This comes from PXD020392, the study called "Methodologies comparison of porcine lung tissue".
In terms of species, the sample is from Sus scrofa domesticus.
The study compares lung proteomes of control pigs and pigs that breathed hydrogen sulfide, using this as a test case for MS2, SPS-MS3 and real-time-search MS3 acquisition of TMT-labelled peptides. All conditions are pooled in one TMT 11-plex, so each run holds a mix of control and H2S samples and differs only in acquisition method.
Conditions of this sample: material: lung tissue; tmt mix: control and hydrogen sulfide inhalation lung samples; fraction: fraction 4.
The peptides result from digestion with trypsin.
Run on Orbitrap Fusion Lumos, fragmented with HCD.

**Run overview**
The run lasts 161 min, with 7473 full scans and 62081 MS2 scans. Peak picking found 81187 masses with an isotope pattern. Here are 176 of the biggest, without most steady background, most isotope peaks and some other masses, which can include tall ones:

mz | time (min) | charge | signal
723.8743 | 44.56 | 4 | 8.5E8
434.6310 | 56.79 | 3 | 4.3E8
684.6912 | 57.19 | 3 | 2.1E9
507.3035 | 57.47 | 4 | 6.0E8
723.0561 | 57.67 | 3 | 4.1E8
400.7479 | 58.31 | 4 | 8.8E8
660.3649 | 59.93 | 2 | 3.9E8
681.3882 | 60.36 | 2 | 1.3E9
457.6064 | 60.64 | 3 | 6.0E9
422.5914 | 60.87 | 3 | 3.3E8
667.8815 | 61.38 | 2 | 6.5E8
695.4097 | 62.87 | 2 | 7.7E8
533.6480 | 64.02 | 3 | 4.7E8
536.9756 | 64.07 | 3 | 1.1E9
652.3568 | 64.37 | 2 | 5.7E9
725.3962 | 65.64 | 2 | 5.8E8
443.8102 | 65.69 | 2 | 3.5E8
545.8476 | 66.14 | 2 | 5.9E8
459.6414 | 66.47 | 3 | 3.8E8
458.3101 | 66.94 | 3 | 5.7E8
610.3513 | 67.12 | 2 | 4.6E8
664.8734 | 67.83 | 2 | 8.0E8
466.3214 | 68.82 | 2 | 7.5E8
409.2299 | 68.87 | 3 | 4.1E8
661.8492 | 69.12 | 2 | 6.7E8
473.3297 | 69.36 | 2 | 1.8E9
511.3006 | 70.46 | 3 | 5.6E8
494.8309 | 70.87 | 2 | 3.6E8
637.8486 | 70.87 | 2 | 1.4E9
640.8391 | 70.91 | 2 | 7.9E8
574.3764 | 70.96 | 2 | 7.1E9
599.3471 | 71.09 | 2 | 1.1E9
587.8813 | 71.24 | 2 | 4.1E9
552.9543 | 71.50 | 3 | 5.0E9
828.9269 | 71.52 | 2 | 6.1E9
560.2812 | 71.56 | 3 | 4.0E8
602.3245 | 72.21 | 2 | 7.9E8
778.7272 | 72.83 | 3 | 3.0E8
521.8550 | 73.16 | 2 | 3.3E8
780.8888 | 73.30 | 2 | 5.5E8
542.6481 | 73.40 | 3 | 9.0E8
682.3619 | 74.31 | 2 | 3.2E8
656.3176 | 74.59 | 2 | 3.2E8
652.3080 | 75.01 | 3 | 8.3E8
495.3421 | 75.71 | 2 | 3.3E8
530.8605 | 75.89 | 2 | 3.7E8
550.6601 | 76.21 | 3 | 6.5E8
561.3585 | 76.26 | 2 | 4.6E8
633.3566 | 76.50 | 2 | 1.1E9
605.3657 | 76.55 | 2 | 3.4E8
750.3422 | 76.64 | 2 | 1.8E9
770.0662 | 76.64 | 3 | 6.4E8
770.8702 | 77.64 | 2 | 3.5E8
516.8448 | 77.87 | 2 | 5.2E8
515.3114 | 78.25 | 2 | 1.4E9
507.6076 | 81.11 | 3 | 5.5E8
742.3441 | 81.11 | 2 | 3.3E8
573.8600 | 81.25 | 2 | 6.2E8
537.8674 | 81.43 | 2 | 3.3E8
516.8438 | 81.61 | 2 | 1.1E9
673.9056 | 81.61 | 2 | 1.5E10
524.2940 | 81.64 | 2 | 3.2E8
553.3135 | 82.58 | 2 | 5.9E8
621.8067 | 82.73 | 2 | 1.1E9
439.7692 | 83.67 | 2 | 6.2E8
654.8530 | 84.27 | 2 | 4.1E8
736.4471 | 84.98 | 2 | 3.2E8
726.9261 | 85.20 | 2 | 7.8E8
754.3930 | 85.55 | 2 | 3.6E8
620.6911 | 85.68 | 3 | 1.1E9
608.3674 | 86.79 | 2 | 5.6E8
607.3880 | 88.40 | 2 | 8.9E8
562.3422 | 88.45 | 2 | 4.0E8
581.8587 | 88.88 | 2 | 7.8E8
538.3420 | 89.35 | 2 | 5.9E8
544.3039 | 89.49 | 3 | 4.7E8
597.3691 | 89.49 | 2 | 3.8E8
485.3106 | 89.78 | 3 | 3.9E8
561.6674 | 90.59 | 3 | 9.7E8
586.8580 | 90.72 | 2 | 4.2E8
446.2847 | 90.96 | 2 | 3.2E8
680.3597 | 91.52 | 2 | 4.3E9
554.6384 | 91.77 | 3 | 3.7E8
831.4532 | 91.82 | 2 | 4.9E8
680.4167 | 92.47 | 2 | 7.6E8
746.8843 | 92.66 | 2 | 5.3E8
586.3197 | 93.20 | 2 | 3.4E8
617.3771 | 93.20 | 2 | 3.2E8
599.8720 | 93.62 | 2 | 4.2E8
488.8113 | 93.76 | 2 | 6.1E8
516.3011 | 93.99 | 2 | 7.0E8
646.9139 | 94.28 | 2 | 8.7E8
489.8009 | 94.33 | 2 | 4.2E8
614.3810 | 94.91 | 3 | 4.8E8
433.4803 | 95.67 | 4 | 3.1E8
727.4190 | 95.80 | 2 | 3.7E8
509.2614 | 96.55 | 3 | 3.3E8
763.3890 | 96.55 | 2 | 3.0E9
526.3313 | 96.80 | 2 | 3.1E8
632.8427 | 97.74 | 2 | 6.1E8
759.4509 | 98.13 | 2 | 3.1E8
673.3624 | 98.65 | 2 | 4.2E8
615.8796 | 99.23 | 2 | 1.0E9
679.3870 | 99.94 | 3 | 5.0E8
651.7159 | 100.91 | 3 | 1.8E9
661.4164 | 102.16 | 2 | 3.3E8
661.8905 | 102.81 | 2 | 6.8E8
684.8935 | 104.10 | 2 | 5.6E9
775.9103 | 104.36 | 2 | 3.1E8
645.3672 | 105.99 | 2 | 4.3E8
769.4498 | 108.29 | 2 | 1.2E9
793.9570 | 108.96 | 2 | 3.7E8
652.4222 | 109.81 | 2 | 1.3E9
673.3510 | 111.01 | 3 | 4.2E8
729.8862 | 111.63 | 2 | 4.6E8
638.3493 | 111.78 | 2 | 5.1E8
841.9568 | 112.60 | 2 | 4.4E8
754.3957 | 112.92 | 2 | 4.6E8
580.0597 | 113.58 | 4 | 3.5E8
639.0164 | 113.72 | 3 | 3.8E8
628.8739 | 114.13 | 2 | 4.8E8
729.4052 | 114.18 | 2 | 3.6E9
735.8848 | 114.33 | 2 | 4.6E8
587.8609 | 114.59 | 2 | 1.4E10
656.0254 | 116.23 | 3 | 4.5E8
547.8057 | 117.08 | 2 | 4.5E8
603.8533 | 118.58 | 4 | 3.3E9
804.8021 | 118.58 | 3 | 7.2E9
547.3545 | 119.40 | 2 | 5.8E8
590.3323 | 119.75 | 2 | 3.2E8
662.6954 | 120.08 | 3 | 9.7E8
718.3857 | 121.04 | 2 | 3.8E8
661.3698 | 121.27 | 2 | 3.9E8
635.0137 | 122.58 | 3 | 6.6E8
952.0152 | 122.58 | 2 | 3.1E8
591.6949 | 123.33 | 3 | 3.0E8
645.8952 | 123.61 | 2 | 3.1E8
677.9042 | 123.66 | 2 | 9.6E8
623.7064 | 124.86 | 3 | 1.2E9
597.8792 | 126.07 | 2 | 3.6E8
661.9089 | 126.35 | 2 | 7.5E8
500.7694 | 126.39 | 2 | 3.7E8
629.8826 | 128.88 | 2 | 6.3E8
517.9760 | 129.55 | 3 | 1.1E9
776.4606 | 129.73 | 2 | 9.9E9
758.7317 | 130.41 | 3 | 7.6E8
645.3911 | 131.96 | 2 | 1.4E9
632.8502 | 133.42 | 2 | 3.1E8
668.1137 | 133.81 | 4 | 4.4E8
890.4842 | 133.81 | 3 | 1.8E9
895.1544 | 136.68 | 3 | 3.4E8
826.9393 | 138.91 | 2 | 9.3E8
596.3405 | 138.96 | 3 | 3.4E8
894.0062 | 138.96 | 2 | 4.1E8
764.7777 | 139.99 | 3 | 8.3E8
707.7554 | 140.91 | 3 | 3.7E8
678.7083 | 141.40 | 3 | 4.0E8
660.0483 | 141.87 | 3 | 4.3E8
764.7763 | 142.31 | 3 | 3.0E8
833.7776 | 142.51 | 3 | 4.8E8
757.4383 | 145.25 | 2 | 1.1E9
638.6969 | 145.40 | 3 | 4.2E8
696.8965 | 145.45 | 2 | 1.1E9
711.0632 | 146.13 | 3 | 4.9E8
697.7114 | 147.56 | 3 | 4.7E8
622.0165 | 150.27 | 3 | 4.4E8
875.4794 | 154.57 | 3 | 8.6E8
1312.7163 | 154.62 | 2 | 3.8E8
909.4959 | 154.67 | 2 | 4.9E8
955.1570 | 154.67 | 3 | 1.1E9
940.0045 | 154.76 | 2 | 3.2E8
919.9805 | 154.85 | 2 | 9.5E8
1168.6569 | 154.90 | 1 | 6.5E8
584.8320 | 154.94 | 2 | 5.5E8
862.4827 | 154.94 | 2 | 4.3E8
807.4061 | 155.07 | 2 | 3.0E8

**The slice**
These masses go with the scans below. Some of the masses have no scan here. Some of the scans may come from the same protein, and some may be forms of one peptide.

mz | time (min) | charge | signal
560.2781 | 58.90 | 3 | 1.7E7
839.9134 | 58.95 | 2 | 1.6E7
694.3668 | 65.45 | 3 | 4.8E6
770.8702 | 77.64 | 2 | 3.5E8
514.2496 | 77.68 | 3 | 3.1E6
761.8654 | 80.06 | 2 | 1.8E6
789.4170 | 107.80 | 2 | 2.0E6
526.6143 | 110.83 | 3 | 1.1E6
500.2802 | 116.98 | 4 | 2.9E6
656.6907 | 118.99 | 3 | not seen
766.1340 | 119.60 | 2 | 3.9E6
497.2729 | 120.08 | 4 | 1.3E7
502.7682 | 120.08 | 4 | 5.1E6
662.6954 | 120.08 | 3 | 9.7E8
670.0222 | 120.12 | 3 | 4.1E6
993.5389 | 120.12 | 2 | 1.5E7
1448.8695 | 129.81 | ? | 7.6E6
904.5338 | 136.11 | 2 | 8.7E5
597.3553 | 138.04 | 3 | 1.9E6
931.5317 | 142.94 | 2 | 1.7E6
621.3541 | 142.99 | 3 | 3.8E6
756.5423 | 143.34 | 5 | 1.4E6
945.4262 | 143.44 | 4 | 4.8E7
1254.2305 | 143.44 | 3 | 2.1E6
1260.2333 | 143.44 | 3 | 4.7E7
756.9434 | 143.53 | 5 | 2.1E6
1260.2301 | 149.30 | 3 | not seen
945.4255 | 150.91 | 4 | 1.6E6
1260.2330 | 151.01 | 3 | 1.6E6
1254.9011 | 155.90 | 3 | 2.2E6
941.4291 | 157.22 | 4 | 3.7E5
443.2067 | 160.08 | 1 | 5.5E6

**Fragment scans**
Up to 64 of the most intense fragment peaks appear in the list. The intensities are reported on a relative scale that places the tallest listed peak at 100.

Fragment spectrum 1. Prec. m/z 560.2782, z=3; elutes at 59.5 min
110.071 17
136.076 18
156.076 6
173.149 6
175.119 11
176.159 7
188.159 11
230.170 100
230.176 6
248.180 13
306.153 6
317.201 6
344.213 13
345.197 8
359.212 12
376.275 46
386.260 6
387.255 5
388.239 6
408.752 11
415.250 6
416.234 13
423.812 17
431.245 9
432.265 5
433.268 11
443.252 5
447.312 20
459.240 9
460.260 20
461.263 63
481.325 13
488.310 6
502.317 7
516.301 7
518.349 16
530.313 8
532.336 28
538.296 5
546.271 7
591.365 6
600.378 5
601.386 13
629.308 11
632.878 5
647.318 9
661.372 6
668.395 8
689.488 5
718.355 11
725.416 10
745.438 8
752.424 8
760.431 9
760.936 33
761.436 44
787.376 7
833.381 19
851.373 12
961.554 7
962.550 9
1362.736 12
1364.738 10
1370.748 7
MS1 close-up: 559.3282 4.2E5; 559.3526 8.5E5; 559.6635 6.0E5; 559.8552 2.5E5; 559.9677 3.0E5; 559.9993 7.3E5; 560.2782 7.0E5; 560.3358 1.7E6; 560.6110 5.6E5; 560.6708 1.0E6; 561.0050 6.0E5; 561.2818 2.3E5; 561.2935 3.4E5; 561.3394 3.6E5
Assignments: 376.275 (y1 +K[TMT6plex]) | 447.312 (y2 +A) | 518.349 (y3 +A) | 345.197 (b1 +[TMT6plex]-D) | 459.240 (b2 +N) | 546.271 (b3 +S) | 647.318 (b4 +T) | 851.373 (b6 +M[Oxidation]G) | 601.386 (y4-CH4SO) | 629.308 (b4-H2O) | 787.376 (b6-CH4SO) | 317.201 (a1) | 431.245 (a2) | 136.076 (imm(Y)) | 230.170 (intact tag)
Call: [TMT6plex]-DNSTM[Oxidation]GYM[Oxidation]AAK[TMT6plex] - 99%

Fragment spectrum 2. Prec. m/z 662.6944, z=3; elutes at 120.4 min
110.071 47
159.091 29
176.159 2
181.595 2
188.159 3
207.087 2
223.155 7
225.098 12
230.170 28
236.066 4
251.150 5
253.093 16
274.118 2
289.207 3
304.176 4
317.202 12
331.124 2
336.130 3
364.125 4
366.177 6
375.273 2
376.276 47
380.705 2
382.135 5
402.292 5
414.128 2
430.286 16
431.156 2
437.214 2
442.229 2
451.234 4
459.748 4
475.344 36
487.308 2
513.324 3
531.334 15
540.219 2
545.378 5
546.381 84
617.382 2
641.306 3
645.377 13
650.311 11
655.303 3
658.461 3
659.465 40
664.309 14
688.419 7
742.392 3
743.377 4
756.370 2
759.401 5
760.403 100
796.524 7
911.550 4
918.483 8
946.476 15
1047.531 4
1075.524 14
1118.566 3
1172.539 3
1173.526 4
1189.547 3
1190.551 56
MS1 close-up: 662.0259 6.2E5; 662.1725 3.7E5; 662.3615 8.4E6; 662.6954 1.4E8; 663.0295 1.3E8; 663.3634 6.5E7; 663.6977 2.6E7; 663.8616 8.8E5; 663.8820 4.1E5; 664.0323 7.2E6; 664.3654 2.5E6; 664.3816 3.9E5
Assignments: 376.276 (y1 +K[TMT6plex]) | 475.344 (y2 +V) | 546.381 (y3 +A) | 659.465 (y4 +L) | 796.524 (y5 +H) | 911.550 (y6 +D) | 317.202 (b1 +[TMT6plex]-S) | 430.286 (b2 +L) | 531.334 (b3 +T) | 645.377 (b4 +N) | 760.403 (b5 +D) | 946.476 (b6 +W) | 1075.524 (b7 +E) | 1190.551 (b8 +D) | 664.309 (b9++ +H) | 756.370 (b11++ +LA) | 513.324 (b3-H2O) | 742.392 (b5-H2O) | 743.377 (b5-NH3) | 1172.539 (b8-H2O) | 1173.526 (b8-NH3) | 655.303 (b9-H2O++) | 289.207 (a1) | 402.292 (a2) | 617.382 (a4) | 918.483 (a6) | 1047.531 (a7) | 223.155 (internal HL-CO) | 225.098 (internal DH-CO) | 251.150 (internal HL) | 253.093 (internal DH) | 331.124 (internal TND) | 364.125 (internal EDH-H2O) | 366.177 (internal DHL) | 382.135 (internal EDH) | 431.156 (internal DWE) | 437.214 (internal DHLA) | 110.071 (imm(H)) | 159.091 (imm(W)) | 230.170 (intact tag)
Call: [TMT6plex]-SLTNDWEDHLAVK[TMT6plex] - 99%

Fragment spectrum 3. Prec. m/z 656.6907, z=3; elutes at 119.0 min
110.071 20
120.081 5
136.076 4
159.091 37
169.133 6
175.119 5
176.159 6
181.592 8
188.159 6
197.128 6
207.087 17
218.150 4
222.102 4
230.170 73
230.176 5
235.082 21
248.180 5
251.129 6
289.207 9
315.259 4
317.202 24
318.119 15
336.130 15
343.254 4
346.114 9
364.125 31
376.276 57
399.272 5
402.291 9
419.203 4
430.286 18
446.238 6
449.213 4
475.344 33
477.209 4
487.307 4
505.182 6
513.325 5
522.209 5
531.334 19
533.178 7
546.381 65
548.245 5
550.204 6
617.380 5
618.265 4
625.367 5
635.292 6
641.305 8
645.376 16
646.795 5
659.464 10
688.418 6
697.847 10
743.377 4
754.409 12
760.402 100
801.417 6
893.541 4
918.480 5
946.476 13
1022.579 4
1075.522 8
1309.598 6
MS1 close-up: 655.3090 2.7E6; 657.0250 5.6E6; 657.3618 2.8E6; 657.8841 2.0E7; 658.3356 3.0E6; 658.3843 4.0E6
Against scan 2, this peptide measures about 18.01 Da lighter. Recurring here: that scan's b4, b5, b6, b7, y1, y2, y3 and y4. Shifted by that mass: that scan's y6 to 893.541.
Assignments: 376.276 (y1 +K[TMT6plex]) | 475.344 (y2 +V) | 546.381 (y3 +A) | 659.464 (y4 +L) | 893.541 (y6 +D[Dehydrated]H) | 1022.579 (y7 +E) | 317.202 (b1 +[TMT6plex]-S) | 430.286 (b2 +L) | 531.334 (b3 +T) | 645.376 (b4 +N) | 760.402 (b5 +D) | 946.476 (b6 +W) | 1075.522 (b7 +E) | 1309.598 (b9 +D[Dehydrated]H) | 513.325 (b3-H2O) | 743.377 (b5-NH3) | 646.795 (b9-NH3++) | 289.207 (a1) | 402.291 (a2) | 617.380 (a4) | 207.087 (internal D[Dehydrated]H-CO) | 235.082 (internal D[Dehydrated]H) | 346.114 (internal ED[Dehydrated]H-H2O) | 364.125 (internal ED[Dehydrated]H) | 419.203 (internal D[Dehydrated]HLA) | 477.209 (internal ED[Dehydrated]HL) | 550.204 (internal WED[Dehydrated]H) | 110.071 (imm(H)) | 159.091 (imm(W)) | 230.170 (intact tag)
Call: [TMT6plex]-SLTNDWED[Dehydrated]HLAVK[TMT6plex] - 85%

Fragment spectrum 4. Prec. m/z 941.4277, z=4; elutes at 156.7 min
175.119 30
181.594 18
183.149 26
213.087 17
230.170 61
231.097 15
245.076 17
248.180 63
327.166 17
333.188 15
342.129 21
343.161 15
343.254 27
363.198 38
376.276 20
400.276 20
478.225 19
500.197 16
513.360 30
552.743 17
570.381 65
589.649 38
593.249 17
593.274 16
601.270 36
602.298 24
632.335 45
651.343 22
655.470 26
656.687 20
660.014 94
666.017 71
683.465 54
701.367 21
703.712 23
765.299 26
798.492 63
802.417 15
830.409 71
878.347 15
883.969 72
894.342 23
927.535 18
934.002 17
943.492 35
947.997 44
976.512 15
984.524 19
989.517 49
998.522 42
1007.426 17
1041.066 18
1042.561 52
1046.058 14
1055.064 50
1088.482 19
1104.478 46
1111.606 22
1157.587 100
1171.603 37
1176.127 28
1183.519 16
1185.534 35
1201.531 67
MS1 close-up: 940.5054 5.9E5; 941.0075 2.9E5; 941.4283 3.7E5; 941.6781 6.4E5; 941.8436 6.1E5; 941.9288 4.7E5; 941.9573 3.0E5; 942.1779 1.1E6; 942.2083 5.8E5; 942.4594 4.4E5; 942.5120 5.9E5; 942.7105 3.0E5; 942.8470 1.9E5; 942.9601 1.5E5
Assignments: 175.119 (y1 +R) | 363.198 (y3 +TS) | 478.225 (y4 +D) | 593.249 (y5 +D) | 765.299 (y7 +GD) | 894.342 (y8 +E) | 1007.426 (y9 +L) | 1104.478 (y10 +P) | 552.743 (y10++) | 1201.531 (y11 +P) | 601.270 (y11++) | 343.254 (b1 +[TMT6plex]-L) | 400.276 (b2 +G) | 513.360 (b3 +L) | 570.381 (b4 +G) | 683.465 (b5 +I) | 798.492 (b6 +D) | 927.535 (b7 +E) | 1042.561 (b8 +D) | 1157.587 (b9 +D) | 1183.519 (y11-H2O) | 655.470 (a5) | 500.197 (internal PTADD) | 230.170 (intact tag)
Call: [TMT6plex]-LGLGIDEDDPTADDSSAAVTEEMPPLEGDDDTSR - 99%

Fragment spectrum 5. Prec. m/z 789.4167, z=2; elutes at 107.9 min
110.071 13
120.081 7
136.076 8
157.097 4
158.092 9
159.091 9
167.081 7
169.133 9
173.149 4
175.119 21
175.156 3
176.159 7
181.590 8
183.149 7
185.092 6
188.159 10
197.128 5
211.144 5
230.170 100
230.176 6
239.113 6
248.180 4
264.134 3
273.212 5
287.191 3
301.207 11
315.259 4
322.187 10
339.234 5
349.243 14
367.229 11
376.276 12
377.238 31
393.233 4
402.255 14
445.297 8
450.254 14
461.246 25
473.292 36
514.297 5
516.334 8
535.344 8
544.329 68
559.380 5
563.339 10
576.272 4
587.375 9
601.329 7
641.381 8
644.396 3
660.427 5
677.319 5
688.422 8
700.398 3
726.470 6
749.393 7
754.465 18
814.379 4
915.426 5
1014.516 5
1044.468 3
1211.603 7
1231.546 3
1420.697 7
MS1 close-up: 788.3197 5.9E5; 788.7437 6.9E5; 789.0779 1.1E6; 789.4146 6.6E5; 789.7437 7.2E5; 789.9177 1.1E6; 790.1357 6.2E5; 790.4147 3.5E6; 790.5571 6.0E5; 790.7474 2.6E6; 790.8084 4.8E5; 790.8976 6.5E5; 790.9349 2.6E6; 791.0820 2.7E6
Assignments: 175.119 (y1 +R) | 322.187 (y2 +F) | 749.393 (y6) | 1211.603 (y10) | 367.229 (b1 +[TMT6plex]-H) | 514.297 (b2 +F) | 601.329 (b3 +S) | 700.398 (b4 +V) | 1014.516 (b7 +EGQ) | 158.092 (y1-NH3) | 339.234 (a1) | 110.071 (imm(H)) | 120.081 (imm(F)) | 230.170 (intact tag)
Call: [TMT6plex]-HFSVEGQLEFR - 99%

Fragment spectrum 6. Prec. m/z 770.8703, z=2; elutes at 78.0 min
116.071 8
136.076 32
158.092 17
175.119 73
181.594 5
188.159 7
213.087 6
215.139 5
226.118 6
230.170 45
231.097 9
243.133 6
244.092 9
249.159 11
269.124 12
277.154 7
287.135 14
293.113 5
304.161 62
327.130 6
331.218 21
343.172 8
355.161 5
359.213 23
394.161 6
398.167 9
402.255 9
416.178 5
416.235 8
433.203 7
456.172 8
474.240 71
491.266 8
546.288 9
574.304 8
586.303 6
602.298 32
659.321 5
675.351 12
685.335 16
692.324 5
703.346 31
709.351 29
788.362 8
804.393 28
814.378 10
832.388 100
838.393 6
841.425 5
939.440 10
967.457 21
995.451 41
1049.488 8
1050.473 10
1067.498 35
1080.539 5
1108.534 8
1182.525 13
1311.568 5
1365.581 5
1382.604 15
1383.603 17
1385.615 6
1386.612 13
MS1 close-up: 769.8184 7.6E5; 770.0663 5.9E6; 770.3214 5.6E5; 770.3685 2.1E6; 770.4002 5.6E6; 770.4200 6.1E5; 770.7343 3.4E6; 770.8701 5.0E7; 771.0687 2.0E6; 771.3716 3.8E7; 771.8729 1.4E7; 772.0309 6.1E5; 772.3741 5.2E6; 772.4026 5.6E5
Assignments: 175.119 (y1 +R) | 304.161 (y2 +E) | 433.203 (y3 +E) | 546.288 (y4 +L) | 709.351 (y5 +Y) | 838.393 (y6 +E) | 939.440 (y7 +T) | 1067.498 (y8 +Q) | 1182.525 (y9 +D) | 359.213 (b1 +[TMT6plex]-E) | 474.240 (b2 +D) | 602.298 (b3 +Q) | 703.346 (b4 +T) | 832.388 (b5 +E) | 995.451 (b6 +Y) | 1108.534 (b7 +L) | 158.092 (y1-NH3) | 287.135 (y2-NH3) | 416.178 (y3-NH3) | 692.324 (y5-NH3) | 1049.488 (y8-H2O) | 1050.473 (y8-NH3) | 685.335 (b4-H2O) | 814.378 (b5-H2O) | 331.218 (a1) | 574.304 (a3) | 675.351 (a4) | 804.393 (a5) | 967.457 (a6) | 1080.539 (a7) | 213.087 (internal TE-H2O) | 215.139 (internal LE-CO) | 231.097 (internal TE) | 243.133 (internal LE) | 244.092 (internal DQ) | 249.159 (internal YL-CO) | 277.154 (internal YL) | 293.113 (internal EY) | 394.161 (internal TEY) | 136.076 (imm(Y)) | 230.170 (intact tag)
Call: [TMT6plex]-EDQTEYLEER - 99%

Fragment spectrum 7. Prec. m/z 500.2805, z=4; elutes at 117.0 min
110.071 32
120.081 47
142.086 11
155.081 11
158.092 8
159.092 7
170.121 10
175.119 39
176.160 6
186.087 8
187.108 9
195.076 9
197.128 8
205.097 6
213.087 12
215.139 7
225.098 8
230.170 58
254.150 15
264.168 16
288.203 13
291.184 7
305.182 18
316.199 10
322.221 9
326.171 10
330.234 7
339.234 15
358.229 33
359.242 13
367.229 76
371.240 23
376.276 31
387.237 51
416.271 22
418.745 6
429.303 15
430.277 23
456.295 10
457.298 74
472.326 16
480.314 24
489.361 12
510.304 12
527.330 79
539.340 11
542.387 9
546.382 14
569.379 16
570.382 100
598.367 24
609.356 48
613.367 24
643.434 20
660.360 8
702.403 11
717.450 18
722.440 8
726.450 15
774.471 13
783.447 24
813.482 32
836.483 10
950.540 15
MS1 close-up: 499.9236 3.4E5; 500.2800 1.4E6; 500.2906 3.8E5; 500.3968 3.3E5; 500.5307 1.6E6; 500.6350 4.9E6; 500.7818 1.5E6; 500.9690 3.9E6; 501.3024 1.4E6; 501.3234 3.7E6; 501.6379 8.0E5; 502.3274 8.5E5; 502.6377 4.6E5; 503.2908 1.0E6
Assignments: 175.119 (y1 +R) | 288.203 (y2 +L) | 371.240 (y3 +T[Dehydrated]) | 613.367 (y5 +IE) | 726.450 (y6 +I) | 813.482 (y7 +S) | 950.540 (y8 +H) | 367.229 (b1 +[TMT6plex]-H) | 480.314 (b2 +L) | 609.356 (b3 +E) | 305.182 (b3++) | 722.440 (b4 +I) | 836.483 (b5 +N) | 418.745 (b5++) | 158.092 (y1-NH3) | 339.234 (a1) | 326.171 (internal IET[Dehydrated]) | 110.071 (imm(H)) | 230.170 (intact tag)
Call: [TMT6plex]-HLEINPDHSIIET[Dehydrated]LR - 90%

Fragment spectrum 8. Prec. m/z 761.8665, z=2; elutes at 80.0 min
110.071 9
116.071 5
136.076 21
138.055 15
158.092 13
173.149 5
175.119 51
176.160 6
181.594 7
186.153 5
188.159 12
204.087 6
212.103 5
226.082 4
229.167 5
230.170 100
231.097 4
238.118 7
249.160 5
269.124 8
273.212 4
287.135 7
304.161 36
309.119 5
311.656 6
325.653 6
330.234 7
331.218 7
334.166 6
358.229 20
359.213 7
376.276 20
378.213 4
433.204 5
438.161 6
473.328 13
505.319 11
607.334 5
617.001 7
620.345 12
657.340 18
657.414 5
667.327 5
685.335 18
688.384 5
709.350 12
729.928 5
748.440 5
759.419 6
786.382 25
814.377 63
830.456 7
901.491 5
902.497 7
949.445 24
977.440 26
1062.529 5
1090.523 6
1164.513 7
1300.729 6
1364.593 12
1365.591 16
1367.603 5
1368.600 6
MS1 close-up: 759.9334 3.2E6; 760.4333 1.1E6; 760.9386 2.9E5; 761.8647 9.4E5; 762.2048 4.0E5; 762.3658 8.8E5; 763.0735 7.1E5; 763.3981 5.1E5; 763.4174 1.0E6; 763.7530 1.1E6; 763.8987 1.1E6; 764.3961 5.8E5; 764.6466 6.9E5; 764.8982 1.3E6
Relative to scan 6, this peptide measures about 18.01 Da lighter. Shared peaks include that scan's b1, y1, y2, y3 and y5. Shifted by that mass: scan 6's b4 to 685.335, b5 to 814.377, b6 to 977.440, b7 to 1090.523, y9 to 1164.513.
Assignments: 175.119 (y1 +R) | 304.161 (y2 +E) | 433.204 (y3 +E) | 709.350 (y5 +YL) | 1164.513 (y9) | 359.213 (b1 +[TMT6plex]-E) | 685.335 (b4 +DQT[Dehydrated]) | 814.377 (b5 +E) | 977.440 (b6 +Y) | 1090.523 (b7 +L) | 158.092 (y1-NH3) | 287.135 (y2-NH3) | 667.327 (b4-H2O) | 331.218 (a1) | 657.340 (a4) | 786.382 (a5) | 949.445 (a6) | 1062.529 (a7) | 136.076 (imm(Y)) | 230.170 (intact tag)
Call: [TMT6plex]-EDQT[Dehydrated]EYLEER - 55% or [TMT6plex]-ED[Dehydrated]QTEYLEER - 30%

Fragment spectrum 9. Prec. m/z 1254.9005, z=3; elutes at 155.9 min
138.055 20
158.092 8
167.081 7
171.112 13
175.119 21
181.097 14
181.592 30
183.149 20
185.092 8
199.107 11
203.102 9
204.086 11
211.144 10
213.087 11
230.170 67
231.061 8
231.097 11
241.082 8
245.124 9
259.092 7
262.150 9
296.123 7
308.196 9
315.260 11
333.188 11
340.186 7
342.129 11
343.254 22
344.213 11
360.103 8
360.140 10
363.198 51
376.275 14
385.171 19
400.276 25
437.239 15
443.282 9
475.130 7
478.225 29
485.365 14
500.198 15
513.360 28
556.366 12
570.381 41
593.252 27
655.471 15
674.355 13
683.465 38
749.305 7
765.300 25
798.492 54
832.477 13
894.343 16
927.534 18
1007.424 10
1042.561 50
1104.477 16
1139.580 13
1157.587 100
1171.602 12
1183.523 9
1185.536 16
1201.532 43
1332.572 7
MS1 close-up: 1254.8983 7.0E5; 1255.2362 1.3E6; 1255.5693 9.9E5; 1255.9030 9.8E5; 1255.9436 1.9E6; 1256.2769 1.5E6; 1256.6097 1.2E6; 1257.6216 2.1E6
The same neutral mass as scan 4, in a different charge state. Shared peaks include scan 4's y3, y4, y5, y7, y8, y9, y10 and y11.
Assignments: 175.119 (y1 +R) | 262.150 (y2 +S) | 363.198 (y3 +T) | 478.225 (y4 +D) | 593.252 (y5 +D) | 765.300 (y7 +GD) | 894.343 (y8 +E) | 1007.424 (y9 +L) | 1104.477 (y10 +P) | 1201.532 (y11 +P) | 1332.572 (y12 +M) | 343.254 (b1 +[TMT6plex]-L) | 400.276 (b2 +G) | 513.360 (b3 +L) | 570.381 (b4 +G) | 683.465 (b5 +I) | 798.492 (b6 +D) | 927.534 (b7 +E) | 1042.561 (b8 +D) | 1157.587 (b9 +D) | 158.092 (y1-NH3) | 245.124 (y2-NH3) | 1183.523 (y11-H2O) | 1139.580 (b9-H2O) | 315.260 (a1) | 485.365 (a3) | 655.471 (a5) | 171.112 (internal GL) | 181.097 (internal PT-H2O) | 183.149 (internal PL-CO) | 185.092 (internal DP-CO) | 199.107 (internal PT) | 203.102 (internal TE-CO) | 211.144 (internal PL) | 213.087 (internal DP) | 231.061 (internal DD) | 231.097 (internal TE) | 241.082 (internal EE-H2O) | 259.092 (internal EE) | 308.196 (internal PPL) | 340.186 (internal PLE) | 342.129 (internal TEE-H2O) | 360.103 (internal DED) | 360.140 (internal TEE) | 385.171 (internal DPTA) | 437.239 (internal PPLE) | 475.130 (internal DEDD) | 500.198 (internal PTADD) | 230.170 (intact tag)
Call: [TMT6plex]-LGLGIDEDDPTADDSSAAVTEEMPPLEGDDDTSR - 99%

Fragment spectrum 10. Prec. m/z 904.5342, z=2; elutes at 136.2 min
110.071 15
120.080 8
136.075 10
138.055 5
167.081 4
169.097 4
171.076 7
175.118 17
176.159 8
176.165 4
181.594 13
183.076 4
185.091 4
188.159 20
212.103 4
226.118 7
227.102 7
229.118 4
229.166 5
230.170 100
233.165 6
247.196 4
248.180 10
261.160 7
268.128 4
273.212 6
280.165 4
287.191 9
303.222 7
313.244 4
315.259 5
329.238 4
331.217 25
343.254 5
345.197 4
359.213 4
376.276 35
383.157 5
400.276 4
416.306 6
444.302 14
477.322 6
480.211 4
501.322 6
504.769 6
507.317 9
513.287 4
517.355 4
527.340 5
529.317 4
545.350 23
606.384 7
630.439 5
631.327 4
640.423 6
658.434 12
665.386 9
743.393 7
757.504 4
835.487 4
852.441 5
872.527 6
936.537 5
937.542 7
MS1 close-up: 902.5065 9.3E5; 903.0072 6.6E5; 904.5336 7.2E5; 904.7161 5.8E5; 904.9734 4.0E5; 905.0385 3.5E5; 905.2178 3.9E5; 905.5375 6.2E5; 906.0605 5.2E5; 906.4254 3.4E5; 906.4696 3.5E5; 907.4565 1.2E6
Assignments: 376.276 (y1 +K[TMT6plex]) | 477.322 (y2 +T) | 665.386 (y4 +GM) | 835.487 (y6 +GI) | 936.537 (y7 +T) | 331.217 (b1 +[TMT6plex]-T) | 444.302 (b2 +L) | 545.350 (b3 +T) | 658.434 (b4 +I) | 757.504 (b5 +V) | 872.527 (b6 +D) | 527.340 (b3-H2O) | 640.423 (b4-H2O) | 303.222 (a1) | 416.306 (a2) | 517.355 (a3) | 630.439 (a4) | 230.170 (intact tag)
Call: [TMT6plex]-TLTIVDTGIGMTK[TMT6plex] - 50% or [TMT6plex]-TLTLVDTGIGMTK[TMT6plex] - 50%

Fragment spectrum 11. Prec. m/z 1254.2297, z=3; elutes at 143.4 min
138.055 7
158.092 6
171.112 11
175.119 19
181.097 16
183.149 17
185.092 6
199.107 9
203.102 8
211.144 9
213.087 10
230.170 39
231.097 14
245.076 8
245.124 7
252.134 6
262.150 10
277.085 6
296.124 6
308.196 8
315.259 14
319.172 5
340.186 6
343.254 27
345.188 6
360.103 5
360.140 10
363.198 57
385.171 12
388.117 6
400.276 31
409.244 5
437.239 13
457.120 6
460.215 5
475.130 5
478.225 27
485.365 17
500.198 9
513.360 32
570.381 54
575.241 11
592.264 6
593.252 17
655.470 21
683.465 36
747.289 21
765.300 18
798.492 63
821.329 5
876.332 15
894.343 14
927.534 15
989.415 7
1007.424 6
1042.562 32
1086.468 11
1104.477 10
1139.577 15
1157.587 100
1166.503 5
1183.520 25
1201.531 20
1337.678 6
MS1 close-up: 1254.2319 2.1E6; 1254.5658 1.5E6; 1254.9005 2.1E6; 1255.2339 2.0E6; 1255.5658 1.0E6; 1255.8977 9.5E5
Assignments: -
Call: unknown

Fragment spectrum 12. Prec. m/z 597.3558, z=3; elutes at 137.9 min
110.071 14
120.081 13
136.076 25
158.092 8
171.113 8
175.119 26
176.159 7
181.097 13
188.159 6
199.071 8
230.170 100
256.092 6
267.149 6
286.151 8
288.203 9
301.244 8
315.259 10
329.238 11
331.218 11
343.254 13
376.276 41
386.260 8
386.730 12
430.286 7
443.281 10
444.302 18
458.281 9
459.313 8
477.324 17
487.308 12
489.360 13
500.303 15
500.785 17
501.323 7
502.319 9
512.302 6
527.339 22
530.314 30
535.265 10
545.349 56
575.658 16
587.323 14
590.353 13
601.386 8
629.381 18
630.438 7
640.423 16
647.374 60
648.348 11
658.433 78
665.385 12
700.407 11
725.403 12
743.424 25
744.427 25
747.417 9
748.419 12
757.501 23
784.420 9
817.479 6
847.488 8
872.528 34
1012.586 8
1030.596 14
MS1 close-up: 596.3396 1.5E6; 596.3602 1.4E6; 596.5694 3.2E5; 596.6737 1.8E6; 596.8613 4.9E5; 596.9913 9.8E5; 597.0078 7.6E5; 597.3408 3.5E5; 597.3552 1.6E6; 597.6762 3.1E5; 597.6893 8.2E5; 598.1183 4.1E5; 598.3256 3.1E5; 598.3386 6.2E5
Assignments: -
Call: not identified

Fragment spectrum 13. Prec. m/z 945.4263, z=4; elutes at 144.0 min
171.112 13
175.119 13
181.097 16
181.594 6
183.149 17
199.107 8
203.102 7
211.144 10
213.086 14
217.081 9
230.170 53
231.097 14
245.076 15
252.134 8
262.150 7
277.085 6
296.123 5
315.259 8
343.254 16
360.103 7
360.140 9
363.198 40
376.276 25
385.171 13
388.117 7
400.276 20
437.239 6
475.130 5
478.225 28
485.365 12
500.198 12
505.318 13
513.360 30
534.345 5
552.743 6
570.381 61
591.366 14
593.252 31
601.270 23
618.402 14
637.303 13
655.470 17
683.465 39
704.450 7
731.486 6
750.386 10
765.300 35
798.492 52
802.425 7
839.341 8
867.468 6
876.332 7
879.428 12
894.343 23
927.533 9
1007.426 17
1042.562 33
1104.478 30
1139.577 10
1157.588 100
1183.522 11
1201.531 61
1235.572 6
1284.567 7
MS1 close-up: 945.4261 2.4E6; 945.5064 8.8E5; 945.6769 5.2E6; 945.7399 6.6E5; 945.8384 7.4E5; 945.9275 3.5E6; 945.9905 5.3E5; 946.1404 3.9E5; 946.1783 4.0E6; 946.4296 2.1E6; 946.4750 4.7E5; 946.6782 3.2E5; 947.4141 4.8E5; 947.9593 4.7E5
Against scan 4, this peptide measures about 15.99 Da heavier. Shared peaks include that scan's y5, y7, y8, y9, y10, y10++, y11 and y11++.
Assignments: 175.119 (y1 +R) | 262.150 (y2 +S) | 363.198 (y3 +T) | 478.225 (y4 +D) | 593.252 (y5 +D) | 765.300 (y7 +GD) | 894.343 (y8 +E) | 1007.426 (y9 +L) | 1104.478 (y10 +P) | 552.743 (y10++) | 1201.531 (y11 +P) | 601.270 (y11++) | 343.254 (b1 +[TMT6plex]-L) | 400.276 (b2 +G) | 513.360 (b3 +L) | 570.381 (b4 +G) | 683.465 (b5 +I) | 798.492 (b6 +D) | 927.533 (b7 +E) | 1042.562 (b8 +D) | 1157.588 (b9 +D) | 876.332 (y8-H2O) | 1183.522 (y11-H2O) | 1284.567 (y12-CH4SO) | 1139.577 (b9-H2O) | 315.259 (a1) | 485.365 (a3) | 655.470 (a5) | 171.112 (internal GL) | 181.097 (internal PT-H2O) | 183.149 (internal PL-CO) | 199.107 (internal PT) | 203.102 (internal TE-CO) | 211.144 (internal PL) | 213.086 (internal DP) | 217.081 (internal DT) | 231.097 (internal TE) | 245.076 (internal DE) | 277.085 (internal EM[Oxidation]) | 360.103 (internal DED) | 360.140 (internal TEE) | 385.171 (internal DPTA) | 437.239 (internal PPLE) | 475.130 (internal DEDD) | 500.198 (internal PTADD) | 230.170 (intact tag)
Call: [TMT6plex]-LGLGIDEDDPTADDSSAAVTEEM[Oxidation]PPLEGDDDTSR - 99%
Another precursor seems to contribute: [TMT6plex]-DYEIENQNPLASPTNTLLGSAK[TMT6plex]/3 at m/z 945.17, with 376.276 (y1) | 534.345 (y3) | 591.366 (y4) | 637.303 (b3) | 704.450 (y5) | 750.386 (b4) | 879.428 (b5) | 1235.572 (b8)

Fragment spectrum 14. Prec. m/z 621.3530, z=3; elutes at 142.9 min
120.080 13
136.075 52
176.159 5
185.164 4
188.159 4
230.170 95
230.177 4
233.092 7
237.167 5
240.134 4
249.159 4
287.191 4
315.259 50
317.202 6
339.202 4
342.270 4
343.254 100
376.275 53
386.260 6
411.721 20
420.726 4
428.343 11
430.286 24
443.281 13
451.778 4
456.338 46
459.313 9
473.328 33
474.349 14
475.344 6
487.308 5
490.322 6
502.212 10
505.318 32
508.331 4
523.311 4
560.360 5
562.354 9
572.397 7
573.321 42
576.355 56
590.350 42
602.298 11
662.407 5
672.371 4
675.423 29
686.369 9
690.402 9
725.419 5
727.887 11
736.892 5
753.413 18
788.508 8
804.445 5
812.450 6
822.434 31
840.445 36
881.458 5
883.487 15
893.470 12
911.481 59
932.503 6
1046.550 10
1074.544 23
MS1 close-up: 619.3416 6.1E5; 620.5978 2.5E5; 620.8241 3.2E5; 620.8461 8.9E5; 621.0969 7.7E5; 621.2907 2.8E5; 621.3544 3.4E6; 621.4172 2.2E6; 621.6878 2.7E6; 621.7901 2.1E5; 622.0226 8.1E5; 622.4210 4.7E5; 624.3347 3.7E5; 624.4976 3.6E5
Assignments: 376.275 (y1 +K[TMT6plex]) | 505.318 (y2 +E) | 576.355 (y3 +A) | 675.423 (y4 +V) | 788.508 (y5 +L) | 287.191 (b1 +[TMT6plex]-G) | 386.260 (b2 +V) | 443.281 (b3 +G) | 590.350 (b4 +F) | 753.413 (b5 +Y) | 840.445 (b6 +S) | 911.481 (b7 +A) | 1074.544 (b8 +Y) | 487.308 (y2-H2O) | 822.434 (b6-H2O) | 893.470 (b7-H2O) | 562.354 (a4) | 725.419 (a5) | 812.450 (a6) | 883.487 (a7) | 1046.550 (a8) | 120.080 (imm(F)) | 136.075 (imm(Y)) | 230.170 (intact tag)
Call: [TMT6plex]-GVGFYSAYLVAEK[TMT6plex] - 99%

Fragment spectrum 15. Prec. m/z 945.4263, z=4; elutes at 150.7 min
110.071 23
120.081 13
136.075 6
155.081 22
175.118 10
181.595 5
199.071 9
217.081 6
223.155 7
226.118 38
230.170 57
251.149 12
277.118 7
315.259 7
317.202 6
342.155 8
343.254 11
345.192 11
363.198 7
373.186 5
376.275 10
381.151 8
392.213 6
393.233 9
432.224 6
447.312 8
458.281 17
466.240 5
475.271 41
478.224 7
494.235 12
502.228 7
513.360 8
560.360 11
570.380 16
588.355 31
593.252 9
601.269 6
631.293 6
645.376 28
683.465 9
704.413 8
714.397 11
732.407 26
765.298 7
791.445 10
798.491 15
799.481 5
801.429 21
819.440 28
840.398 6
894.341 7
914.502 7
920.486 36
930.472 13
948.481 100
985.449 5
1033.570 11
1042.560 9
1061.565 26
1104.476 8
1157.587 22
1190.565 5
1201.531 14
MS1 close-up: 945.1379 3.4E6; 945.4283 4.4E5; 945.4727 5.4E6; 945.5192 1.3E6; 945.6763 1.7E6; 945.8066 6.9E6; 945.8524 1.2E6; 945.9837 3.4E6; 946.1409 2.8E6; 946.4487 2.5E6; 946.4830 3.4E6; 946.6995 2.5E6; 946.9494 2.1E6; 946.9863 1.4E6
Same precursor as scan 13, but 7 min later. The peaks in common include that scan's y3, y4, y5, y7, y8, y10, y11 and y11++.
Assignments: 175.118 (y1 +R) | 363.198 (y3 +TS) | 478.224 (y4 +D) | 593.252 (y5 +D) | 765.298 (y7 +GD) | 894.341 (y8 +E) | 1104.476 (y10 +PL) | 1201.531 (y11 +P) | 601.269 (y11++) | 343.254 (b1 +[TMT6plex]-L) | 513.360 (b3 +GL) | 570.380 (b4 +G) | 683.465 (b5 +I) | 798.491 (b6 +D) | 1042.560 (b8 +ED) | 1157.587 (b9 +D) | 315.259 (a1) | 230.170 (intact tag)
Call: [TMT6plex]-LGLGIDEDDPTADDSSAAVTEEM[Oxidation]PPLEGDDDTSR - 90%

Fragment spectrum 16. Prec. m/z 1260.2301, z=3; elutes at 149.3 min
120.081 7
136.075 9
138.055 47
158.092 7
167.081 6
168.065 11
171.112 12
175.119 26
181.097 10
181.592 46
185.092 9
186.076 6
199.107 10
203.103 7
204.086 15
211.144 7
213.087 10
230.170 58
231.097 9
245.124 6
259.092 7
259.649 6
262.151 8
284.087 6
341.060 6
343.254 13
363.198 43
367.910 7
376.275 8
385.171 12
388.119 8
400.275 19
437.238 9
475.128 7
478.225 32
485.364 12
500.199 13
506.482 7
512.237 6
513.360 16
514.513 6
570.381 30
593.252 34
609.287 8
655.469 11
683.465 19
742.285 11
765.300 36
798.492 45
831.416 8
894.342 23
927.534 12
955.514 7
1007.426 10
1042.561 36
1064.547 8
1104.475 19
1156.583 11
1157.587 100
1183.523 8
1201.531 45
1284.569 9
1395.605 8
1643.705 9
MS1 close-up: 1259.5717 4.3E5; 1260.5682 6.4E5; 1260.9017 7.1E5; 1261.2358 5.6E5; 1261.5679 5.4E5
The same neutral mass as scan 13, in a different charge state, but 5 min later. Recurring here: that scan's y3, y4, y5, y7, y8, y9, y10 and y11.
Assignments: 175.119 (y1 +R) | 262.151 (y2 +S) | 363.198 (y3 +T) | 478.225 (y4 +D) | 593.252 (y5 +D) | 765.300 (y7 +GD) | 894.342 (y8 +E) | 1007.426 (y9 +L) | 1104.475 (y10 +P) | 1201.531 (y11 +P) | 343.254 (b1 +[TMT6plex]-L) | 400.275 (b2 +G) | 513.360 (b3 +L) | 570.381 (b4 +G) | 683.465 (b5 +I) | 798.492 (b6 +D) | 927.534 (b7 +E) | 1042.561 (b8 +D) | 1157.587 (b9 +D) | 158.092 (y1-NH3) | 245.124 (y2-NH3) | 1183.523 (y11-H2O) | 1284.569 (y12-CH4SO) | 1643.705 (y15-CH4SO) | 485.364 (a3) | 655.469 (a5) | 171.112 (internal GL) | 181.097 (internal PT-H2O) | 185.092 (internal DP-CO) | 199.107 (internal PT) | 203.103 (internal TE-CO) | 211.144 (internal PL) | 213.087 (internal DP) | 231.097 (internal TE) | 259.092 (internal EE) | 385.171 (internal DPTA) | 437.238 (internal PPLE) | 475.128 (internal DEDD) | 500.199 (internal PTADD) | 512.237 (internal PLEGD) | 609.287 (internal PPLEGD) | 230.170 (intact tag)
Call: [TMT6plex]-LGLGIDEDDPTADDSSAAVTEEM[Oxidation]PPLEGDDDTSR - 99%

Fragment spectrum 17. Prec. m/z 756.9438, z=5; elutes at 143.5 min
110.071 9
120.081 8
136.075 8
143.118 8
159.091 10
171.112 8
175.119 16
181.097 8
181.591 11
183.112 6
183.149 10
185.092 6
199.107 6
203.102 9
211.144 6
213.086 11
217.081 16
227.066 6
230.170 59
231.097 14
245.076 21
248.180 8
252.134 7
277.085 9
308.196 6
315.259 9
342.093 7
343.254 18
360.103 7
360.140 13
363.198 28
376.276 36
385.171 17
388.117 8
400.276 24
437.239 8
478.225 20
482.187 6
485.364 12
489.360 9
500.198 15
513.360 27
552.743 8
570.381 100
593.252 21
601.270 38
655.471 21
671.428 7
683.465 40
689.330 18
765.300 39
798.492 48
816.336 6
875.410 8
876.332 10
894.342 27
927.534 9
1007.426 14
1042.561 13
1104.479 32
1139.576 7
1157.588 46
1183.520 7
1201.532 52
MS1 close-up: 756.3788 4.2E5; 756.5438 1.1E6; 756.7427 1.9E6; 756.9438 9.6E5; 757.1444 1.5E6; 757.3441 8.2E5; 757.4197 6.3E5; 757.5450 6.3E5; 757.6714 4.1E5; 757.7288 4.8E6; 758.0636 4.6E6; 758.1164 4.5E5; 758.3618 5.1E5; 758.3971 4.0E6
Assignments: 175.119 (y1 +R) | 363.198 (y3 +TS) | 478.225 (y4 +D) | 593.252 (y5 +D) | 765.300 (y7 +GD) | 894.342 (y8 +E) | 1007.426 (y9 +L) | 1104.479 (y10 +P) | 552.743 (y10++) | 1201.532 (y11 +P) | 601.270 (y11++) | 343.254 (b1 +[TMT6plex]-L) | 400.276 (b2 +G) | 513.360 (b3 +L) | 570.381 (b4 +G) | 683.465 (b5 +I) | 798.492 (b6 +D) | 927.534 (b7 +E) | 1042.561 (b8 +D) | 1157.588 (b9 +D) | 876.332 (y8-H2O) | 1183.520 (y11-H2O) | 1139.576 (b9-H2O) | 315.259 (a1) | 485.364 (a3) | 655.471 (a5) | 143.118 (internal GL-CO) | 171.112 (internal GL) | 181.097 (internal PT-H2O) | 183.149 (internal PL-CO) | 185.092 (internal DP-CO) | 199.107 (internal PT) | 203.102 (internal TE-CO) | 211.144 (internal PL) | 213.086 (internal DP) | 217.081 (internal DT) | 227.066 (internal DE-H2O) | 231.097 (internal TE) | 245.076 (internal DE) | 277.085 (internal EM[Oxidation]) | 308.196 (internal PPL) | 342.093 (internal DED-H2O) | 360.103 (internal DED) | 360.140 (internal TEE) | 385.171 (internal DPTA) | 437.239 (internal PPLE) | 500.198 (internal PTADD) | 230.170 (intact tag)
Call: [TMT6plex]-LGLGIDEDDPTADDSSAAVTEEM[Oxidation]PPLEGDDDTSR at M+2 - 75% or [TMT6plex]-LGLGIDEDDP[Oxidation]TADDSSAAVTEEMPPLEGDDDTSR at M+2 - 25%

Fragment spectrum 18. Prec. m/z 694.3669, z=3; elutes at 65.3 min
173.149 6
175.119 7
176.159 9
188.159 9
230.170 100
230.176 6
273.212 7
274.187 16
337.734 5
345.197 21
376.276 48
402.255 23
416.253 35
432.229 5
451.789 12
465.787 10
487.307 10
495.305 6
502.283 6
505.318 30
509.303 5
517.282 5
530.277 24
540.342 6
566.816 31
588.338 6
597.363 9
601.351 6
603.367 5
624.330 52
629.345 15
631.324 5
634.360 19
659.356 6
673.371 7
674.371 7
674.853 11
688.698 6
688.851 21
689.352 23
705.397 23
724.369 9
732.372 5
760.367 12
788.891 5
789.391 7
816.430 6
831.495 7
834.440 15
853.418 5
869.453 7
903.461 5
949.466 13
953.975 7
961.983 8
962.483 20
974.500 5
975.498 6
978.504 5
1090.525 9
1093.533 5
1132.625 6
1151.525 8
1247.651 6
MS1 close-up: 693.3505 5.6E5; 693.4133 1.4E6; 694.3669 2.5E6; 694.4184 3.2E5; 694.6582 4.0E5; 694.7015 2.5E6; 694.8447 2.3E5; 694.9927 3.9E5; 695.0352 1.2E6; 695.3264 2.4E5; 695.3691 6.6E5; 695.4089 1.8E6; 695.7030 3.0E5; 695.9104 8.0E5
Assignments: 376.276 (y1 +K[TMT6plex]) | 505.318 (y2 +E) | 634.360 (y3 +E) | 705.397 (y4 +A) | 834.440 (y5 +E) | 949.466 (y6 +D) | 1151.525 (y8 +SD) | 345.197 (b1 +[TMT6plex]-D) | 831.495 (b3 +K[TMT6plex]E) | 416.253 (b3++) | 465.787 (b4++ +V) | 509.303 (b5++ +S) | 1132.625 (b6 +D) | 566.816 (b6++) | 1247.651 (b7 +D) | 624.330 (b7++) | 688.851 (b8++ +E) | 724.369 (b9++ +A) | 788.891 (b10++ +E) | 853.418 (b11++ +E) | 487.307 (y2-H2O) | 816.430 (y5-H2O) | 688.698 (prec-NH3+++) | 230.170 (intact tag) | 689.352 (b8++ 13C) | 789.391 (b10++ 13C)
Call: [TMT6plex]-DK[TMT6plex]EVSDDEAEEK[TMT6plex] - 99%

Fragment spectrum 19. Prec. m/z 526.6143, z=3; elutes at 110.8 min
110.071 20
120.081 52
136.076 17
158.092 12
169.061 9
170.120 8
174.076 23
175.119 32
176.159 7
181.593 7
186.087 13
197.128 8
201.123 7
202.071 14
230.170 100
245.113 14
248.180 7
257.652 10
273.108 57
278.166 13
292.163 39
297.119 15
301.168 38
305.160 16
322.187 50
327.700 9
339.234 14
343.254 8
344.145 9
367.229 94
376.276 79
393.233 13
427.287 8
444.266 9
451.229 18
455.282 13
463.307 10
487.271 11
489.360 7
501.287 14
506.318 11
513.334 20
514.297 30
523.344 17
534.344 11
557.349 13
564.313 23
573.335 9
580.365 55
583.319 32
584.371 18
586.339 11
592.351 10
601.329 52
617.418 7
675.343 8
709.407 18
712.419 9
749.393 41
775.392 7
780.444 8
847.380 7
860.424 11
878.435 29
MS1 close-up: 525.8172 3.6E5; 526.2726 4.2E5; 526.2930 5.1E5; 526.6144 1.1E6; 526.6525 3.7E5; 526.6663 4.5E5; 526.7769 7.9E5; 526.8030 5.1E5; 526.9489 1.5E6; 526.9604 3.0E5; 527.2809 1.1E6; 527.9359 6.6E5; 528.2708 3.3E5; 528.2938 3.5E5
The same neutral mass as scan 5, in a different charge state, but 3 min later. Recurring here: that scan's b1, b2, b3, y1, y2 and y6.
Assignments: 175.119 (y1 +R) | 322.187 (y2 +F) | 451.229 (y3 +E) | 564.313 (y4 +L) | 749.393 (y6 +GQ) | 878.435 (y7 +E) | 367.229 (b1 +[TMT6plex]-H) | 514.297 (b2 +F) | 257.652 (b2++) | 601.329 (b3 +S) | 301.168 (b3++) | 158.092 (y1-NH3) | 305.160 (y2-NH3) | 675.343 (y5-NH3) | 860.424 (y7-H2O) | 583.319 (b3-H2O) | 292.163 (b3-H2O++) | 339.234 (a1) | 573.335 (a3) | 186.087 (internal GQ) | 110.071 (imm(H)) | 120.081 (imm(F)) | 230.170 (intact tag)
Call: [TMT6plex]-HFSVEGQLEFR - 99%

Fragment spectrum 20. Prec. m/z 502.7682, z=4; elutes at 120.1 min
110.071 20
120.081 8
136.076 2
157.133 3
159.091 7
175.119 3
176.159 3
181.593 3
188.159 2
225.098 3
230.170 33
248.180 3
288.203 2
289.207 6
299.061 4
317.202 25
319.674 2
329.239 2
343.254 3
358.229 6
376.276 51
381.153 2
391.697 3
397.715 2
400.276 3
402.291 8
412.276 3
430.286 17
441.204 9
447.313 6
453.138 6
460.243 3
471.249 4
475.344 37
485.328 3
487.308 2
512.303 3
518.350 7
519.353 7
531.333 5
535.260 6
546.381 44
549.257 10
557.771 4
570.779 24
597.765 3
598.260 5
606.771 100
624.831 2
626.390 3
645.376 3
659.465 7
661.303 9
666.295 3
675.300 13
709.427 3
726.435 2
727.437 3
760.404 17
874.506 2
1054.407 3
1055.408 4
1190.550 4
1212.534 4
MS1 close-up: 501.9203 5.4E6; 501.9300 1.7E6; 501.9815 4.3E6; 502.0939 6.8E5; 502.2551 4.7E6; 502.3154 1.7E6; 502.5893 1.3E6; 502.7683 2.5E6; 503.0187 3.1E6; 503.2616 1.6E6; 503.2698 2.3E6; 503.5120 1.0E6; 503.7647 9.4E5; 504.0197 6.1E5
Compared with scan 2, the neutral mass is about 21.98 Da heavier. Recurring here: scan 2's b2, b3, b4, b5, y1, y2, y3 and y4. Shifted by that mass, divided by the ion's charge: scan 2's b8 to 1212.534, b9++ to 675.300.
Assignments: 376.276 (y1 +K[TMT6plex]) | 475.344 (y2 +V) | 546.381 (y3 +A) | 659.465 (y4 +L) | 624.831 (y8++) | 317.202 (b1 +[TMT6plex]-S) | 430.286 (b2 +L) | 531.333 (b3 +T) | 645.376 (b4 +N) | 760.404 (b5 +D) | 1212.534 (b8 +WED[Cation:Na]) | 675.300 (b9++ +H) | 412.276 (b2-H2O) | 666.295 (b9-H2O++) | 289.207 (a1) | 402.291 (a2) | 453.138 (internal WED[Cation:Na]) | 110.071 (imm(H)) | 159.091 (imm(W)) | 230.170 (intact tag)
Call: [TMT6plex]-SLTNDWEDHLAVK[TMT6plex] + a sodium ion in place of a proton (+21.982 Da) (site open) - 90%

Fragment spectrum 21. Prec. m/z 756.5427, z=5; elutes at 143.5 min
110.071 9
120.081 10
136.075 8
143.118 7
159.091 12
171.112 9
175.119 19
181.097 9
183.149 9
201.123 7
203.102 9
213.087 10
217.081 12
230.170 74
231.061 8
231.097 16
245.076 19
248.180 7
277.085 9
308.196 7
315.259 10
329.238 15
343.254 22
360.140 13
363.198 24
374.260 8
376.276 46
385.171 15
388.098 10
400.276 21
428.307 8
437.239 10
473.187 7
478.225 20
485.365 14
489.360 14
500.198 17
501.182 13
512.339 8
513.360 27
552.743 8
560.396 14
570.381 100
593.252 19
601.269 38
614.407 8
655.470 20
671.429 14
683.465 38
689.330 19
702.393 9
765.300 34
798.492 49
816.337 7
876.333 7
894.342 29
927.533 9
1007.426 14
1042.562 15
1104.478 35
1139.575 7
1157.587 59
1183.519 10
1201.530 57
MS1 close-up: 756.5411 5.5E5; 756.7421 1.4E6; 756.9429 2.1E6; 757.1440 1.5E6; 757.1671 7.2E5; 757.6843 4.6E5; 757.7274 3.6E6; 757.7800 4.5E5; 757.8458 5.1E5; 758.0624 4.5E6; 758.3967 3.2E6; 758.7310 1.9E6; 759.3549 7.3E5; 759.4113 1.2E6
The same neutral mass as scan 13, at another charge and at about the same time. Recurring here: scan 13's y5, y7, y8, y9, y10, y10++, y11 and y11++.
Assignments: 175.119 (y1 +R) | 363.198 (y3 +TS) | 478.225 (y4 +D) | 593.252 (y5 +D) | 765.300 (y7 +GD) | 894.342 (y8 +E) | 1007.426 (y9 +L) | 1104.478 (y10 +P) | 552.743 (y10++) | 1201.530 (y11 +P) | 601.269 (y11++) | 343.254 (b1 +[TMT6plex]-L) | 400.276 (b2 +G) | 513.360 (b3 +L) | 570.381 (b4 +G) | 683.465 (b5 +I) | 798.492 (b6 +D) | 927.533 (b7 +E) | 1042.562 (b8 +D) | 1157.587 (b9 +D) | 876.333 (y8-H2O) | 1183.519 (y11-H2O) | 1139.575 (b9-H2O) | 315.259 (a1) | 485.365 (a3) | 655.470 (a5) | 143.118 (internal GL-CO) | 171.112 (internal GL) | 201.123 (internal VT) | 203.102 (internal TE-CO) | 213.087 (internal DP) | 217.081 (internal DT) | 231.061 (internal DD) | 231.097 (internal TE) | 245.076 (internal DE) | 277.085 (internal EM[Oxidation]) | 308.196 (internal PPL) | 360.140 (internal TEE) | 385.171 (internal DPTA) | 437.239 (internal PPLE) | 473.187 (internal IDED) | 500.198 (internal PTADD) | 230.170 (intact tag)
Call: [TMT6plex]-LGLGIDEDDPTADDSSAAVTEEM[Oxidation]PPLEGDDDTSR - 99%

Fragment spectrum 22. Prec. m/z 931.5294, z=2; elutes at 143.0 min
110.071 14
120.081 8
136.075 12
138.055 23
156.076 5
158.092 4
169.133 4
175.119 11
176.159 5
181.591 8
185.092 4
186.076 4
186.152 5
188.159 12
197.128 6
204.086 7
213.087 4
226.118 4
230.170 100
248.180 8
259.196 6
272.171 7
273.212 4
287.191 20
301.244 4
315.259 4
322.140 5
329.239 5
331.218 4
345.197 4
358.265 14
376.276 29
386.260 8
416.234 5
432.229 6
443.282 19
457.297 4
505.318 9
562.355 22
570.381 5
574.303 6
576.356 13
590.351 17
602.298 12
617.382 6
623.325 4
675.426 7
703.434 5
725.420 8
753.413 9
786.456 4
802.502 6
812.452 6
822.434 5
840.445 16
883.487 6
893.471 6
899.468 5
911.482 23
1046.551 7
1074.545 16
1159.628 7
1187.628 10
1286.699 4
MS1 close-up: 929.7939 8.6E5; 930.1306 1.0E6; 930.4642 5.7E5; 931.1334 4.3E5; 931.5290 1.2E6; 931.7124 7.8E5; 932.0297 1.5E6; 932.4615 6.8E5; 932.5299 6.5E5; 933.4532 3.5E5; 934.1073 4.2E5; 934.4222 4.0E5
Same neutral mass as scan 14, in a different charge state and at about the same time. Shared peaks include scan 14's b5, b6, b7, b8, y1, y2, y3 and y4.
Assignments: 376.276 (y1 +K[TMT6plex]) | 505.318 (y2 +E) | 576.356 (y3 +A) | 675.426 (y4 +V) | 287.191 (b1 +[TMT6plex]-G) | 386.260 (b2 +V) | 443.282 (b3 +G) | 590.351 (b4 +F) | 753.413 (b5 +Y) | 840.445 (b6 +S) | 911.482 (b7 +A) | 1074.545 (b8 +Y) | 1187.628 (b9 +L) | 1286.699 (b10 +V) | 822.434 (b6-H2O) | 893.471 (b7-H2O) | 259.196 (a1) | 358.265 (a2) | 562.355 (a4) | 725.420 (a5) | 812.452 (a6) | 883.487 (a7) | 1046.551 (a8) | 1159.628 (a9) | 322.140 (internal YSA) | 120.081 (imm(F)) | 136.075 (imm(Y)) | 230.170 (intact tag)
Call: [TMT6plex]-GVGFYSAYLVAEK[TMT6plex] - 99%

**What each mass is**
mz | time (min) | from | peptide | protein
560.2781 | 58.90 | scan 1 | [TMT6plex]-DNSTM[Oxidation]GYM[Oxidation]AAK[TMT6plex] | HSP90AA1
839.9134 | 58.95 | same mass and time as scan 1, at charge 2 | [TMT6plex]-DNSTM[Oxidation]GYM[Oxidation]AAK[TMT6plex] | HSP90AA1
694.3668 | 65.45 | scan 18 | [TMT6plex]-DK[TMT6plex]EVSDDEAEEK[TMT6plex] | HSP90AA1
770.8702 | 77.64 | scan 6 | [TMT6plex]-EDQTEYLEER | HSP90AA1
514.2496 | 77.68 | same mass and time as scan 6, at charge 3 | [TMT6plex]-EDQTEYLEER | HSP90AA1
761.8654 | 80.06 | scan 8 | [TMT6plex]-EDQT[Dehydrated]EYLEER (site uncertain) | HSP90AA1
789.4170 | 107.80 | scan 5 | [TMT6plex]-HFSVEGQLEFR | HSP90AA1
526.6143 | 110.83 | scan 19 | [TMT6plex]-HFSVEGQLEFR | HSP90AA1
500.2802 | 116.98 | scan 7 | [TMT6plex]-HLEINPDHSIIET[Dehydrated]LR | HSP90AA1
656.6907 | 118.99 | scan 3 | [TMT6plex]-SLTNDWED[Dehydrated]HLAVK[TMT6plex] | HSP90AA1
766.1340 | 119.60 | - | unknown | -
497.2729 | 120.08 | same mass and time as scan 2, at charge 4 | [TMT6plex]-SLTNDWEDHLAVK[TMT6plex] | HSP90AA1
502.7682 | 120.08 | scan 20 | [TMT6plex]-SLTNDWEDHLAVK[TMT6plex] with a sodium ion in place of a proton (+21.982 Da) (unlocalised) | HSP90AA1
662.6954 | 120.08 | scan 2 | [TMT6plex]-SLTNDWEDHLAVK[TMT6plex] | HSP90AA1
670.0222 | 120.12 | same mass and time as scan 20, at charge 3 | [TMT6plex]-SLTNDWEDHLAVK[TMT6plex], carrying a sodium ion in place of a proton (+21.982 Da) at an undetermined site | HSP90AA1
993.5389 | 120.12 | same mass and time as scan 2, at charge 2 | [TMT6plex]-SLTNDWEDHLAVK[TMT6plex] | HSP90AA1
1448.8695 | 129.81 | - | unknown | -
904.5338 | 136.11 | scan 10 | [TMT6plex]-TLTIVDTGIGMTK[TMT6plex] (I or L uncertain) | HSP90AA1
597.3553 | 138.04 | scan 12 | unknown | -
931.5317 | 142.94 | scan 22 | [TMT6plex]-GVGFYSAYLVAEK[TMT6plex] | HSP90AA1
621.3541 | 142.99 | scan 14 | [TMT6plex]-GVGFYSAYLVAEK[TMT6plex] | HSP90AA1
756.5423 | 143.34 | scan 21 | [TMT6plex]-LGLGIDEDDPTADDSSAAVTEEM[Oxidation]PPLEGDDDTSR | HSP90AA1
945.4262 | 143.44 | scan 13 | [TMT6plex]-LGLGIDEDDPTADDSSAAVTEEM[Oxidation]PPLEGDDDTSR | HSP90AA1
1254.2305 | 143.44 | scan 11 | unknown | -
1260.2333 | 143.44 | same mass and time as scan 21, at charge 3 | [TMT6plex]-LGLGIDEDDPTADDSSAAVTEEM[Oxidation]PPLEGDDDTSR | HSP90AA1
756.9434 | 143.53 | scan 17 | [TMT6plex]-LGLGIDEDDPTADDSSAAVTEEM[Oxidation]PPLEGDDDTSR at M+2 (site uncertain) | HSP90AA1
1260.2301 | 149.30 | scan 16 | [TMT6plex]-LGLGIDEDDPTADDSSAAVTEEM[Oxidation]PPLEGDDDTSR | HSP90AA1
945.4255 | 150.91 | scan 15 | [TMT6plex]-LGLGIDEDDPTADDSSAAVTEEM[Oxidation]PPLEGDDDTSR | HSP90AA1
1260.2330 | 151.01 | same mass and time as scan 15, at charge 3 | [TMT6plex]-LGLGIDEDDPTADDSSAAVTEEM[Oxidation]PPLEGDDDTSR | HSP90AA1
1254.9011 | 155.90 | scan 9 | [TMT6plex]-LGLGIDEDDPTADDSSAAVTEEMPPLEGDDDTSR | HSP90AA1
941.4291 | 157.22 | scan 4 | [TMT6plex]-LGLGIDEDDPTADDSSAAVTEEMPPLEGDDDTSR | HSP90AA1
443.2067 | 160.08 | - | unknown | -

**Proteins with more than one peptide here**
- Scans 1, 2, 3, 4, 5, 6, 7, 8, 9, 10, 13, 14, 15, 16, 17, 18, 19, 20, 21 and 22: 9 peptides of Heat shock protein HSP 90-alpha (HSP90AA1, O02705). These scans cover residues 88-100, 135-147, 192-201, 227-238, 316-339, 622-632, 634-648 and 695-728 of its 733 residues.